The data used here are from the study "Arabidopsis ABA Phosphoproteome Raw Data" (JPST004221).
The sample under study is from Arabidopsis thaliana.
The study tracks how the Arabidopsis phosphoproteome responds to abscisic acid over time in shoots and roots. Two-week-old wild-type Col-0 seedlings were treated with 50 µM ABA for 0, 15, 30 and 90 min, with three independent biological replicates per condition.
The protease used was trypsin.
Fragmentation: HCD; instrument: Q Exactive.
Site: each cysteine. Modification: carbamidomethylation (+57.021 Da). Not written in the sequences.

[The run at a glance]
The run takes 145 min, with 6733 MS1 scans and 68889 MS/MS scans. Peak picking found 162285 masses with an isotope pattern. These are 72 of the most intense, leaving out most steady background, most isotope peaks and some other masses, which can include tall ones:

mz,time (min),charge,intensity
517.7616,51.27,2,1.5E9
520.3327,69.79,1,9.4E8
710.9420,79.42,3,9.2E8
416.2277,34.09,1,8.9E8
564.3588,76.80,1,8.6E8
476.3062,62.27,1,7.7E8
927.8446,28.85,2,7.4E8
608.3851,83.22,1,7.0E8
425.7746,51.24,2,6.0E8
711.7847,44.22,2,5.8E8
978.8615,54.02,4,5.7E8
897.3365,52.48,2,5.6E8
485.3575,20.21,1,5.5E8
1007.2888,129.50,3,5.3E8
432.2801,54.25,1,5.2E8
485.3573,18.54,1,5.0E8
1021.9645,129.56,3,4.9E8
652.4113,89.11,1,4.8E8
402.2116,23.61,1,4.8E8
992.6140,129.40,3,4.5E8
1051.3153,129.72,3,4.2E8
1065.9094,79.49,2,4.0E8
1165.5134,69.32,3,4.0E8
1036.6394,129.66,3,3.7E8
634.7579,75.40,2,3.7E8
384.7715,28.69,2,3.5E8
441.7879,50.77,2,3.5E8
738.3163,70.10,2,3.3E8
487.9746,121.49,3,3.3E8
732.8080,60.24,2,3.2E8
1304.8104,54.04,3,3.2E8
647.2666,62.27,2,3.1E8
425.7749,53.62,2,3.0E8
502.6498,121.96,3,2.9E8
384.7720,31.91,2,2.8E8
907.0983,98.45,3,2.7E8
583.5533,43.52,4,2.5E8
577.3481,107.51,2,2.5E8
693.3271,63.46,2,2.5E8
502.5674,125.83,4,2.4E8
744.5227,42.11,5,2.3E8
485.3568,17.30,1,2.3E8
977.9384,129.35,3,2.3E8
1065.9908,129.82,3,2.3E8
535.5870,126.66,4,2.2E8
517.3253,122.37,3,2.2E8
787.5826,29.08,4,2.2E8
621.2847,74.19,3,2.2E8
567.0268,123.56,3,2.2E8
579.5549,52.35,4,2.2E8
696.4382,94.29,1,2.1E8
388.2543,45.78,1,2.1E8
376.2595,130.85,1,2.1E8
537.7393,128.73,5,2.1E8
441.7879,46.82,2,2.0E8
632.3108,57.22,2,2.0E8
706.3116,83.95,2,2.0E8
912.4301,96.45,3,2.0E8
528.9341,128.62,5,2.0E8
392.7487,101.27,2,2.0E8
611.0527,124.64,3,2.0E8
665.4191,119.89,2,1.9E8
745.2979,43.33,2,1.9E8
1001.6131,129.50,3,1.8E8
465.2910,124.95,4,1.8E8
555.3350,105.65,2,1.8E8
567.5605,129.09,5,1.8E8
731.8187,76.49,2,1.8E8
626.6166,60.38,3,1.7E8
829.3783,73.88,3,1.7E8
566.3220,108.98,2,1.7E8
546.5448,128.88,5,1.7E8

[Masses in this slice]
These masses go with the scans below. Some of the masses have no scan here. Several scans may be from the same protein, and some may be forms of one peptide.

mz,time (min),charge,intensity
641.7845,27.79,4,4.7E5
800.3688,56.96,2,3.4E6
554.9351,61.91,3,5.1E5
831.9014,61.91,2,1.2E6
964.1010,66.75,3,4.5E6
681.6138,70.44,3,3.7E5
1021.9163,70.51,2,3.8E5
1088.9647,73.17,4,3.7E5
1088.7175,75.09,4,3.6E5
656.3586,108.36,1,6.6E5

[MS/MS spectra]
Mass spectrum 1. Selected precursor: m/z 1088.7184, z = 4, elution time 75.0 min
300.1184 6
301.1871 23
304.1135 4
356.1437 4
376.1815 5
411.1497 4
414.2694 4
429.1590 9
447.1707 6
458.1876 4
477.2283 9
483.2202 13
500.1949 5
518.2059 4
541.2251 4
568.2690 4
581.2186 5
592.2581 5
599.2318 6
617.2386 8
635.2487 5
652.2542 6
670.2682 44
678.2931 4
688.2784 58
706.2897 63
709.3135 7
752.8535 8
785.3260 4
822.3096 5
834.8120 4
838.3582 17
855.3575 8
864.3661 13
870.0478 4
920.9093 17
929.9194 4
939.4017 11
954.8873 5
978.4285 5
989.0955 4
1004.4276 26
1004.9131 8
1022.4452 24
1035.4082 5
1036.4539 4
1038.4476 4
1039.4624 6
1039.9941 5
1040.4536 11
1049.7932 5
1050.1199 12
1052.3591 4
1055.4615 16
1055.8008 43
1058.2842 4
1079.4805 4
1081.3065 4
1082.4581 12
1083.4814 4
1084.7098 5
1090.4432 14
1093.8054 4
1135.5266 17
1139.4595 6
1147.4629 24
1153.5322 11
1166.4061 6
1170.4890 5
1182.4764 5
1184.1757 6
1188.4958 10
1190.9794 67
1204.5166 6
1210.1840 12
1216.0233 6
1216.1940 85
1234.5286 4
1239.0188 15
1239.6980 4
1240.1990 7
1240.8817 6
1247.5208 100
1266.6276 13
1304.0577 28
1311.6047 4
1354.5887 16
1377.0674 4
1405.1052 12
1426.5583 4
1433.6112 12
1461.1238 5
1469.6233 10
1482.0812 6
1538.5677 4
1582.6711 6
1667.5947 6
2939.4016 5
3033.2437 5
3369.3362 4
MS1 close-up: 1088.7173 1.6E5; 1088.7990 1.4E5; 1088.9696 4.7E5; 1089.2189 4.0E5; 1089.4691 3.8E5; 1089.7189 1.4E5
Suggested sequence: ETSESTAPPSSNPEETTILSNGDVQIEKEDNDDDDDTDNK
Estimated probability: 99%
Source protein: SIT4 phosphatase-associated family protein (At1g30470, F4I6B2)
Peaks accounted for: b3-H2O 300.1184; internal SES 304.1135; internal PEE 356.1437; y3 376.1815; b4-H2O 429.1590; b4 447.1707; y4 477.2283; internal PPSSN 483.2202; y5 592.2581; b6-H2O 617.2386; b6 635.2487; a7 678.2931; b7-H2O 688.2784; b7 706.2897; b8-H2O 785.3260; y7 822.3096; y16(2+) 954.8873; y17(2+) 1004.4276; y9 1052.3591; y28(3+) 1055.4615; y28(3+) iso1 1055.8008; y19(2+) 1090.4432; y20(2+) 1147.4629; y10 1166.4061; b12-H2O 1170.4890; y21-NH3(2+) 1182.4764; b12 1188.4958; y21(2+) 1190.9794; y33(3+) 1216.1940; y22-NH3(2+) 1239.0188; y22(2+) 1247.5208; y23(2+) 1304.0577; y24(2+) 1354.5887; y25(2+) 1405.1052; y26-NH3(2+) 1461.1238; y26(2+) 1469.6233; y13 1538.5677; y28(2+) 1582.6711; y14 1667.5947

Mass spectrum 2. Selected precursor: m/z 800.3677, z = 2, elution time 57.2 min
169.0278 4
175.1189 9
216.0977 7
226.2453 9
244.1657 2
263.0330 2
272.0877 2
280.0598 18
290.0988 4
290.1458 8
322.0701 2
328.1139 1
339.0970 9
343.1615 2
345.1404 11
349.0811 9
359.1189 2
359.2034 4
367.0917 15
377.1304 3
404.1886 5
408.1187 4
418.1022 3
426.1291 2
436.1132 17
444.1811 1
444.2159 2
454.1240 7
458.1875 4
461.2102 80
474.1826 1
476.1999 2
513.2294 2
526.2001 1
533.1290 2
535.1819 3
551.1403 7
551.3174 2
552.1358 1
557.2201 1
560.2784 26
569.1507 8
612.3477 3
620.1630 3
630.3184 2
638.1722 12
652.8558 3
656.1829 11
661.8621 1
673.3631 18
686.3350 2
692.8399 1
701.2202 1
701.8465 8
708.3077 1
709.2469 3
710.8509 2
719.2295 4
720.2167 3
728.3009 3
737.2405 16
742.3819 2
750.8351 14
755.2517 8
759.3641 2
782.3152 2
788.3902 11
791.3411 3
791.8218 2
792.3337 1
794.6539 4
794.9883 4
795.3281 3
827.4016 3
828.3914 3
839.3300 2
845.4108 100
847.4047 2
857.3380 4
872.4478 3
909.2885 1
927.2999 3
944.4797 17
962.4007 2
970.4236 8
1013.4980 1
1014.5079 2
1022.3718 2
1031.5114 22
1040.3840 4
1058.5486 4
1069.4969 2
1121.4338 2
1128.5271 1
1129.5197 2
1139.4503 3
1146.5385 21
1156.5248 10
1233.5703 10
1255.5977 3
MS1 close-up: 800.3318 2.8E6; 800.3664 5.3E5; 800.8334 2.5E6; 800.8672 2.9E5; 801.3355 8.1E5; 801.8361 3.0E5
Suggested sequence: TNEVSVLETTS(+79.97)PSR
Estimated probability: 85%
Source protein: Acyl-CoA N-acyltransferase with RING/FYVE/PHD-type zinc finger protein (DL3500C, A0A1P8B7I1)
Peaks accounted for: y1 175.1189; b2 216.0977; b3-NH3 328.1139; b3 345.1404; y3 359.2034; b4 444.2159; b5-H2O 513.2294; y4 526.2001; b6 630.3184; y6 728.3009; y7-H3PO4 759.3641; y7-H2O 839.3300; y7 857.3380; b8 872.4478; y8 970.4236; y10-H3PO4 1058.5486; y9 1069.4969; y10 1156.5248; y11 1255.5977

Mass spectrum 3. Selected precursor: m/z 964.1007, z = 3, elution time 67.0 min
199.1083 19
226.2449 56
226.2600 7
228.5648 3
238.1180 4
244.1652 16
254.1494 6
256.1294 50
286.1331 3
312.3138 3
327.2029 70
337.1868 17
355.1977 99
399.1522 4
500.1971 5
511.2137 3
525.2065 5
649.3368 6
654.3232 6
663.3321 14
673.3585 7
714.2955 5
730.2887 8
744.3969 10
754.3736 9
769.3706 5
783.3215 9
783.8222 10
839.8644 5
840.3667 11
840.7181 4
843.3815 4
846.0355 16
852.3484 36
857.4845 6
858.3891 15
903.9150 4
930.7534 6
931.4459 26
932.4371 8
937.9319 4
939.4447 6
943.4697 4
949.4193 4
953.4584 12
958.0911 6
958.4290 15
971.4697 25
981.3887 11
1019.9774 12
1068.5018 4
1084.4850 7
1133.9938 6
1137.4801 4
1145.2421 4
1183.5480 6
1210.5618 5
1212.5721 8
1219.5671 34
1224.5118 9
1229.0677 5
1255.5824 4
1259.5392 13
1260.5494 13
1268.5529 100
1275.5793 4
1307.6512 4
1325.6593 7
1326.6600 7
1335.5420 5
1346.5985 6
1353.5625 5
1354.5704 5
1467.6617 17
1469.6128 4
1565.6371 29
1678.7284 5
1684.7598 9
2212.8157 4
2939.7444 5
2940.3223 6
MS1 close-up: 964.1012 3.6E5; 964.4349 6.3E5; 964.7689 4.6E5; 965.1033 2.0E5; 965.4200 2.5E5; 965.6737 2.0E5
Suggested sequence: TPGVPGDETTEKLPDESGVEPTENS(+79.97)PK
Estimated probability: 99%
Source protein: SIT4 phosphatase-associated family protein (At1g30470, F4I6B2)
Peaks accounted for: b2 199.1083; b3-H2O 238.1180; y2 244.1652; internal PGV 254.1494; b3 256.1294; a4 327.2029; b4-H2O 337.1868; b4 355.1977; internal PGDE 399.1522; internal PGDET 500.1971; y4 525.2065; b13-H2O(2+) 654.3232; b13(2+) 663.3321; y7-H3PO4 754.3736; b15(2+) 769.3706; y14(2+) 783.3215; y14(2+) iso1 783.8222; y15(2+) 839.8644; y7 852.3484; y16(2+) 903.9150; p-H3PO4(3+) 931.4459; p-H2O(3+) 958.0911; p-NH3(3+) 958.4290; y8 981.3887; b20(2+) 1019.9774; b21(2+) 1068.5018; b11 1084.4850; y20(2+) 1133.9938; y10 1137.4801; b23(2+) 1183.5480; b12 1212.5721; y23-H3PO4(2+) 1219.5671; y11 1224.5118; y12-H3PO4 1255.5824; y23-H2O(2+) 1259.5392; y23(2+) 1268.5529; b13-H2O 1307.6512; b13 1325.6593; b13 iso1 1326.6600; y12-H2O 1335.5420; y25(2+) 1346.5985; y12 1353.5625; y12 iso1 1354.5704; y14-H3PO4 1467.6617; y14 1565.6371; y15 1678.7284

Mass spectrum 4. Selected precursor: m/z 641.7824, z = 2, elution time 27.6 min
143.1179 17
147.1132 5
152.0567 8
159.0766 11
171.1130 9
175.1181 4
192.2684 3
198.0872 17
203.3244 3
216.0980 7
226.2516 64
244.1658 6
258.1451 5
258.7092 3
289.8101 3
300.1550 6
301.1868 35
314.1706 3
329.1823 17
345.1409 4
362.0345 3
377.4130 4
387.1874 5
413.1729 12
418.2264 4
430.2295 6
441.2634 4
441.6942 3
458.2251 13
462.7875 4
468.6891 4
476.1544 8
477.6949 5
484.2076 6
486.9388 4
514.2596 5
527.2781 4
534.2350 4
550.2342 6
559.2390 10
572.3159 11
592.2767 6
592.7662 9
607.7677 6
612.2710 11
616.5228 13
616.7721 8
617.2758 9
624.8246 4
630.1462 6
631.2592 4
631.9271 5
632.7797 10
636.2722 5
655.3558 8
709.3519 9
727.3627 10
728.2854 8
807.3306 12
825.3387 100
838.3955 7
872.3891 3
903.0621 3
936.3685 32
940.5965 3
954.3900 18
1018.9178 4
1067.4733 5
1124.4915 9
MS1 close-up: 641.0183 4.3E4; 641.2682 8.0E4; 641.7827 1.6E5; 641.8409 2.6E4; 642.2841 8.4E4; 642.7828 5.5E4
Suggested sequence: ASGIEPTESS(+79.97)PK
Estimated probability: 45%
Could also be: ASGIEPT(+79.97)ESSPK [30%]; ASGIEPTES(+79.97)SPK [20%]
Source protein: SIT4 phosphatase-associated family protein (At1g30470, F4I6B2)
Peaks accounted for (top candidate): internal GI-CO 143.1179; y1 147.1132; b2 159.0766; internal GI 171.1130; b3-H2O 198.0872; b3 216.0980; y2 244.1658; internal SGI 258.1451; internal GIE 300.1550; a4 301.1868; b4 329.1823; internal SGIE 387.1874; y7(2+) 413.1729; a5 430.2295; b5 458.2251; y8-H2O(2+) 468.6891; y8(2+) 477.6949; y9(2+) 534.2350; p-H2O(2+) 632.7797; y7-H3PO4 727.3627; y6 728.2854; y7-H2O 807.3306; y7 825.3387; y8-H2O 936.3685; y8 954.3900; y9 1067.4733; y10 1124.4915

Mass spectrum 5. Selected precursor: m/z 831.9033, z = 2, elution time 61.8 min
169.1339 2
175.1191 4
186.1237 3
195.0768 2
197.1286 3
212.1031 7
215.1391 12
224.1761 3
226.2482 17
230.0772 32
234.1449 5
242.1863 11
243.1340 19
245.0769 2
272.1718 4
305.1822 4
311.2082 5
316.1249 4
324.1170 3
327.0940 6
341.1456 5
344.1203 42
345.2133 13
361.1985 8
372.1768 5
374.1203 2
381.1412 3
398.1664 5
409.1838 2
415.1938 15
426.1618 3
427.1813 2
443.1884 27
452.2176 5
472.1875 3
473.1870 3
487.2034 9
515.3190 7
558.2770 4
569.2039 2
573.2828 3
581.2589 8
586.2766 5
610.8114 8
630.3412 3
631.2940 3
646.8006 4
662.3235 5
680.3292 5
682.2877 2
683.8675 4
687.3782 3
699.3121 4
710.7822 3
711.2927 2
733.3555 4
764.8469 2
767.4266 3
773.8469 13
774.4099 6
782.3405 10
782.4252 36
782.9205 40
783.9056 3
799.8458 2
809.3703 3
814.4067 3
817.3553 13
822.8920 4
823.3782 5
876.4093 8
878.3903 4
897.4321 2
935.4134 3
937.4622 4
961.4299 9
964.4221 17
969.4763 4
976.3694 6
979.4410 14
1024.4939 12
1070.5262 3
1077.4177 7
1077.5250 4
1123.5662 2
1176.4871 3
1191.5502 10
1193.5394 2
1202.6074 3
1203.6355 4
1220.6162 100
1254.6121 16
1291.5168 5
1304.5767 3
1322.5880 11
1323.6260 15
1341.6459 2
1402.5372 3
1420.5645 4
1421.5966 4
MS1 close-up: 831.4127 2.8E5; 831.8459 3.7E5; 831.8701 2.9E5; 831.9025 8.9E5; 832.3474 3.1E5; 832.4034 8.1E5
Suggested sequence: LKS(+79.97)PSTSFYNSVPR
Estimated probability: 90%
Source protein: Homeobox domain-containing protein (AXX17_At4g04040, A0A178UUZ6)
Peaks accounted for: y1 175.1191; b2-H2O 224.1761; b2 242.1863; y2 272.1718; b3-H3PO4 311.2082; b3 409.1838; y12-H3PO4(2+) 662.3235; p-H2O(2+) 822.8920; p-NH3(2+) 823.3782; y8 969.4763; y9 1070.5262; y11 1254.6121; y12-H3PO4 1323.6260; y12 1421.5966
Probable co-eluting peptide: NPEMNLFGENNNNR [z=2] - b2 212.1031; b3 341.1456; b4 472.1875; y5 631.2940; b6 699.3121; y7 817.3553; y8 964.4221; y10 1191.5502; y11 1322.5880

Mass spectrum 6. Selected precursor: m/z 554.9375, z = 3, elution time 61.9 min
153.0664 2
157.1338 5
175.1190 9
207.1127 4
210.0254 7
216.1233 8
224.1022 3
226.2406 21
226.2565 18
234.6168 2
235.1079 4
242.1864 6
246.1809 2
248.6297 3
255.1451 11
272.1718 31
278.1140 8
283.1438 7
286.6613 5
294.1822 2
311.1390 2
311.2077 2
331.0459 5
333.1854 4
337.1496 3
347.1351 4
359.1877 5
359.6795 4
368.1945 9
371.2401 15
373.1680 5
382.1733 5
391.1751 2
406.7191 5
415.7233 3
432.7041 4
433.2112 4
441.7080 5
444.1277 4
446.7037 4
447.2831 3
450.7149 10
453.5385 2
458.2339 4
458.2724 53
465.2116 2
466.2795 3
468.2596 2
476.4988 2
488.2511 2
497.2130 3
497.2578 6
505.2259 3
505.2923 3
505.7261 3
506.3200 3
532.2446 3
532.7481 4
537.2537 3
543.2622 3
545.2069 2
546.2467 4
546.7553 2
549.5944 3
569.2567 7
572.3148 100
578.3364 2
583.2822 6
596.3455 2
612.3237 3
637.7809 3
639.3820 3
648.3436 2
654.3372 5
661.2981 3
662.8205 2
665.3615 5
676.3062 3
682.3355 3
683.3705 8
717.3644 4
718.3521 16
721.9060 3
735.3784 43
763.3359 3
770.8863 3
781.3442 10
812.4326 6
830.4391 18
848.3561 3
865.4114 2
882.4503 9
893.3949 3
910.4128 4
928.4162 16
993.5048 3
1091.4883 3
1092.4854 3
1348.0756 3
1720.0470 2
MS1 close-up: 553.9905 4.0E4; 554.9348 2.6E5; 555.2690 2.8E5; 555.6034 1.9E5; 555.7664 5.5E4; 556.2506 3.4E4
The same neutral mass as scan 5, at another charge and at about the same time. The peaks in common include that scan's b2, y1 and y2.
Suggested sequence: LKS(+79.97)PSTSFYNSVPR
Estimated probability: 80%
Could also be: LKSPS(+79.97)TSFYNSVPR [15%]
Source protein: Homeobox domain-containing protein (AXX17_At4g04040, A0A178UUZ6)
Peaks accounted for (top candidate): y1 175.1190; internal SF-CO 207.1127; internal SF 235.1079; b2 242.1864; y2-NH3 255.1451; y2 272.1718; internal YN 278.1140; internal FY-CO 283.1438; y5(2+) 286.6613; internal FY 311.1390; b3-H3PO4 311.2077; y6-H2O(2+) 359.1877; y6-NH3(2+) 359.6795; y6(2+) 368.1945; y3 371.2401; b7-H2O(2+) 382.1733; b7(2+) 391.1751; b8-H3PO4(2+) 415.7233; y7-NH3(2+) 433.2112; y4 458.2724; b9-H3PO4(2+) 497.2578; b9(2+) 546.2467; y5 572.3148; b6-H3PO4 596.3455; b11-H2O(2+) 637.7809; b6-H2O 676.3062; b7-H3PO4 683.3705; y6-H2O 717.3644; y6-NH3 718.3521; y6 735.3784; b7-H2O 763.3359; b7 781.3442; b8-H3PO4 830.4391; y7 882.4503; b8-H2O 910.4128; b8 928.4162; b9-H3PO4 993.5048; b9 1091.4883; b9 iso1 1092.4854

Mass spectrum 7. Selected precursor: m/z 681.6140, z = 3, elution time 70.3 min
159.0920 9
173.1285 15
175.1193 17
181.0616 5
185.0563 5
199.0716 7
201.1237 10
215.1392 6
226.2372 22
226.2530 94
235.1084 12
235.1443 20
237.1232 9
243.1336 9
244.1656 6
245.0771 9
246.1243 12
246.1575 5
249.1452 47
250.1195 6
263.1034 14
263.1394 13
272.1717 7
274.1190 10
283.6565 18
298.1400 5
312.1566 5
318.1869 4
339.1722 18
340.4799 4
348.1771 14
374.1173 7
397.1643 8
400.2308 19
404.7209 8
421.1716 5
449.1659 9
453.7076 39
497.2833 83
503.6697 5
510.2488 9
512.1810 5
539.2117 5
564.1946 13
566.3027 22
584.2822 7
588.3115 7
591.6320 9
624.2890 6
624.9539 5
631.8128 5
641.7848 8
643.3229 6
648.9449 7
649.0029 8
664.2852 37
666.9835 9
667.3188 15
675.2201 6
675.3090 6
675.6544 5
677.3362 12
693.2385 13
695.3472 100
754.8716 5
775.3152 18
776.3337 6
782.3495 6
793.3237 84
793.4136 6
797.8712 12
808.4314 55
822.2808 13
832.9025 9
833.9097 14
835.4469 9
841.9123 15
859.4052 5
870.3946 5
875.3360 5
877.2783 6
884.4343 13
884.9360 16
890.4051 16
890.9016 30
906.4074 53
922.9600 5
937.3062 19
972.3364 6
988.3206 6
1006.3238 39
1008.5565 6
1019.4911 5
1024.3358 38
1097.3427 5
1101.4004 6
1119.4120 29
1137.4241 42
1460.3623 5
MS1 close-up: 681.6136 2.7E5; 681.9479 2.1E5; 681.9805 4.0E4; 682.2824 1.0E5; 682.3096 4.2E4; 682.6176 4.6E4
Suggested sequence: FDGEDEEDSLIES(+79.97)PPQR
Estimated probability: 99%
Source protein: Acyl-CoA N-acyltransferase with RING/FYVE/PHD-type zinc finger protein (DL3500C, A0A1P8B7I1)
Peaks accounted for: internal SL-CO 173.1285; y1 175.1193; internal SL 201.1237; internal IE-CO 215.1392; a2 235.1084; internal IE 243.1336; internal ED 245.0771; y4(2+) 249.1452; b2 263.1034; y5-H3PO4(2+) 283.6565; y6-H3PO4(2+) 348.1771; internal EDE 374.1173; y6(2+) 397.1643; y3 400.2308; y7-H3PO4(2+) 404.7209; a4 421.1716; b4 449.1659; y7(2+) 453.7076; y4 497.2833; y8(2+) 510.2488; b5 564.1946; y5-H3PO4 566.3027; y5 664.2852; b6-H2O 675.2201; b6 693.2385; y6-H3PO4 695.3472; y6-H2O 775.3152; y6 793.3237; y7-H3PO4 808.4314; b7 822.2808; y7 906.4074; b8 937.3062; b9-H2O 1006.3238; y9-H3PO4 1008.5565; y8 1019.4911; b9 1024.3358; b10-H2O 1119.4120; b10 1137.4241

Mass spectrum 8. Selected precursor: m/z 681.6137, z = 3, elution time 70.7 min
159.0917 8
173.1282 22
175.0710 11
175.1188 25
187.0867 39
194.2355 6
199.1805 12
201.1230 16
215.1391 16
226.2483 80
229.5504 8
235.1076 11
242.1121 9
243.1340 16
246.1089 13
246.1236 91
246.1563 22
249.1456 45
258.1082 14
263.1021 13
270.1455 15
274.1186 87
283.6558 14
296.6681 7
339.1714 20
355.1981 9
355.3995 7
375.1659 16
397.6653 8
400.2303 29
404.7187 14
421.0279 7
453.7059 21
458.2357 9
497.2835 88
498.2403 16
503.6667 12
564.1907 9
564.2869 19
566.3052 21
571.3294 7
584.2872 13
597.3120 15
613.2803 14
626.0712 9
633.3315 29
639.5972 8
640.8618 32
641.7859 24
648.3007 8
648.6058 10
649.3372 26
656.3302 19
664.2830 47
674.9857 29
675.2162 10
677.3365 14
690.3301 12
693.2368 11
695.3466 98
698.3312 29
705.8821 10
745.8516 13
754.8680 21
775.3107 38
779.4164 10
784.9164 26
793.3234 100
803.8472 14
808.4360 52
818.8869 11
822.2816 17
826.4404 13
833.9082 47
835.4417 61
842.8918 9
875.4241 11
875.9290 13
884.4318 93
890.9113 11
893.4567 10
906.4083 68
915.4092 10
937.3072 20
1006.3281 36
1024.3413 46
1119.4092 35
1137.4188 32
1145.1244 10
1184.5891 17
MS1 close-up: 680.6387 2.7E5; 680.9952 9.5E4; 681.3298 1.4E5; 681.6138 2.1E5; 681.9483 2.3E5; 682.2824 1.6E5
The same precursor as scan 7 and at about the same time. Recurring here: scan 7's y1, y3, y4, y4(2+), y5, y6, y7 and y7(2+).
Suggested sequence: FDGEDEEDSLIES(+79.97)PPQR
Estimated probability: 99%
Source protein: Acyl-CoA N-acyltransferase with RING/FYVE/PHD-type zinc finger protein (DL3500C, A0A1P8B7I1)
Peaks accounted for: internal SL-CO 173.1282; y1 175.1188; internal SL 201.1230; internal IE-CO 215.1391; a2 235.1076; internal IE 243.1340; y4(2+) 249.1456; b2 263.1021; y5-H3PO4(2+) 283.6558; y3 400.2303; y7-H3PO4(2+) 404.7187; y7(2+) 453.7059; y4 497.2835; b5 564.1907; y5-H3PO4 566.3052; y5 664.2830; b6 693.2368; y6-H3PO4 695.3466; y6-H2O 775.3107; y6 793.3234; y7-H3PO4 808.4360; b7 822.2816; y7 906.4083; b8 937.3072; b9-H2O 1006.3281; b9 1024.3413; b10-H2O 1119.4092; b10 1137.4188

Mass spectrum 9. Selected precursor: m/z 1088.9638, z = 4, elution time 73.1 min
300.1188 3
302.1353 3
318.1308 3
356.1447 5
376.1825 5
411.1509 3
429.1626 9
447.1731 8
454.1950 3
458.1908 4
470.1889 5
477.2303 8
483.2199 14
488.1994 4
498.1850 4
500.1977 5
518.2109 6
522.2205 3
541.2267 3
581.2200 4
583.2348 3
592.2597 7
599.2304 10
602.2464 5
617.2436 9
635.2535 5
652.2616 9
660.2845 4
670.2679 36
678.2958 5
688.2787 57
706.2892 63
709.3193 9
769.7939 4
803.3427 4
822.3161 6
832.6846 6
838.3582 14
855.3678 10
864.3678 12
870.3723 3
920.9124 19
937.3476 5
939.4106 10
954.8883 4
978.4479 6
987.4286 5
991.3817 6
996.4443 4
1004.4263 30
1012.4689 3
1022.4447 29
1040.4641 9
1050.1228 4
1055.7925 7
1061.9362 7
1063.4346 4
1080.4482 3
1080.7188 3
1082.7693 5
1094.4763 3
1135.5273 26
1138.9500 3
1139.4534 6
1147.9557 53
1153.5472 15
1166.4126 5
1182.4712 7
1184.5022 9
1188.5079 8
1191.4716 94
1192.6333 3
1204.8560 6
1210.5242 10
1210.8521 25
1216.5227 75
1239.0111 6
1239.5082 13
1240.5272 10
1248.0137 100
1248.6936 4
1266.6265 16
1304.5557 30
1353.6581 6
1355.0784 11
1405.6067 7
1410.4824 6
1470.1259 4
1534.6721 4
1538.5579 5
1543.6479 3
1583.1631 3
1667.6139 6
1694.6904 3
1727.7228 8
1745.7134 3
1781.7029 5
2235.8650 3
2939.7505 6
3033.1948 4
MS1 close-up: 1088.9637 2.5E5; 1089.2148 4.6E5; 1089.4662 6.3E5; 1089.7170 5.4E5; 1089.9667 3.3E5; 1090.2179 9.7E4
Against scan 1, the neutral mass is about 0.98 Da heavier. Recurring here: scan 1's y4, y5, y7, y10, y13, y14, y16(2+) and y17(2+). Shifted by that mass, divided by the ion's charge: that scan's y20(2+) to 1147.9557, y21(2+) to 1191.4716, y22(2+) to 1248.0137, y23(2+) to 1304.5557, y24(2+) to 1355.0784.
Suggested sequence: ETSESTAPPSSNPEETTILSN(+0.98)GDVQIEKEDNDDDDDTDNK
Estimated probability: 95%
Source protein: SIT4 phosphatase-associated family protein (At1g30470, F4I6B2)
Peaks accounted for: b3-H2O 300.1188; b3 318.1308; internal PEE 356.1447; y3 376.1825; b4-H2O 429.1626; b4 447.1731; internal NPEE 470.1889; y4 477.2303; internal PPSSN 483.2199; y5 592.2597; b6-H2O 617.2436; b6 635.2535; a7 678.2958; b7-H2O 688.2787; b7 706.2892; y13(2+) 769.7939; b8 803.3427; y7 822.3161; y8 937.3476; y16(2+) 954.8883; b10 987.4286; y17(2+) 1004.4263; y28(3+) 1055.7925; y18(2+) 1061.9362; y20-H2O(2+) 1138.9500; y20-NH3(2+) 1139.4534; y20(2+) 1147.9557; y10 1166.4126; y21-H2O(2+) 1182.4712; b12 1188.5079; y21(2+) 1191.4716; y33(3+) 1216.5227; y22-H2O(2+) 1239.0111; y22-NH3(2+) 1239.5082; y22(2+) 1248.0137; y23(2+) 1304.5557; y24(2+) 1355.0784; y25(2+) 1405.6067; y12 1410.4824; y26(2+) 1470.1259; y13 1538.5579; b15 1543.6479; y28(2+) 1583.1631; y14 1667.6139; b17-H2O 1727.7228

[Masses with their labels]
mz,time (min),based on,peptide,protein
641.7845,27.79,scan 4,ASGIEPTESS(+79.97)PK (site uncertain),SIT4 phosphatase-associated family protein (F4I6B2)
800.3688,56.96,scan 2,TNEVSVLETTS(+79.97)PSR,Acyl-CoA N-acyltransferase with RING/FYVE/PHD-type zinc finger protein (A0A1P8B7I1)
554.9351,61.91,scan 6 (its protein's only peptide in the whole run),LKS(+79.97)PSTSFYNSVPR (site uncertain),Homeobox domain-containing protein (A0A178UUZ6) (rests on one peptide)
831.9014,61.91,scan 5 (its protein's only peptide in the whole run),LKS(+79.97)PSTSFYNSVPR,Homeobox domain-containing protein (A0A178UUZ6) (rests on one peptide)
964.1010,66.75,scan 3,TPGVPGDETTEKLPDESGVEPTENS(+79.97)PK,SIT4 phosphatase-associated family protein (F4I6B2)
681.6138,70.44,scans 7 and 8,FDGEDEEDSLIES(+79.97)PPQR,Acyl-CoA N-acyltransferase with RING/FYVE/PHD-type zinc finger protein (A0A1P8B7I1)
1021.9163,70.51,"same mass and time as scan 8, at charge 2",FDGEDEEDSLIES(+79.97)PPQR,Acyl-CoA N-acyltransferase with RING/FYVE/PHD-type zinc finger protein (A0A1P8B7I1)
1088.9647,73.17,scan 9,ETSESTAPPSSNPEETTILSN(+0.98)GDVQIEKEDNDDDDDTDNK,SIT4 phosphatase-associated family protein (F4I6B2)
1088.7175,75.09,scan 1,ETSESTAPPSSNPEETTILSNGDVQIEKEDNDDDDDTDNK,SIT4 phosphatase-associated family protein (F4I6B2)
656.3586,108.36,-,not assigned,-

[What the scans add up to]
- Scans 1, 3, 4 and 9: 3 peptides of SIT4 phosphatase-associated family protein (At1g30470, F4I6B2). These scans cover residues 671-710 and 715-753 of its 811 residues.
- Scans 2, 7 and 8: 2 peptides of Acyl-CoA N-acyltransferase with RING/FYVE/PHD-type zinc finger protein (DL3500C, A0A1P8B7I1). These scans cover residues 1011-1024 and 1086-1102 of its 1139 residues.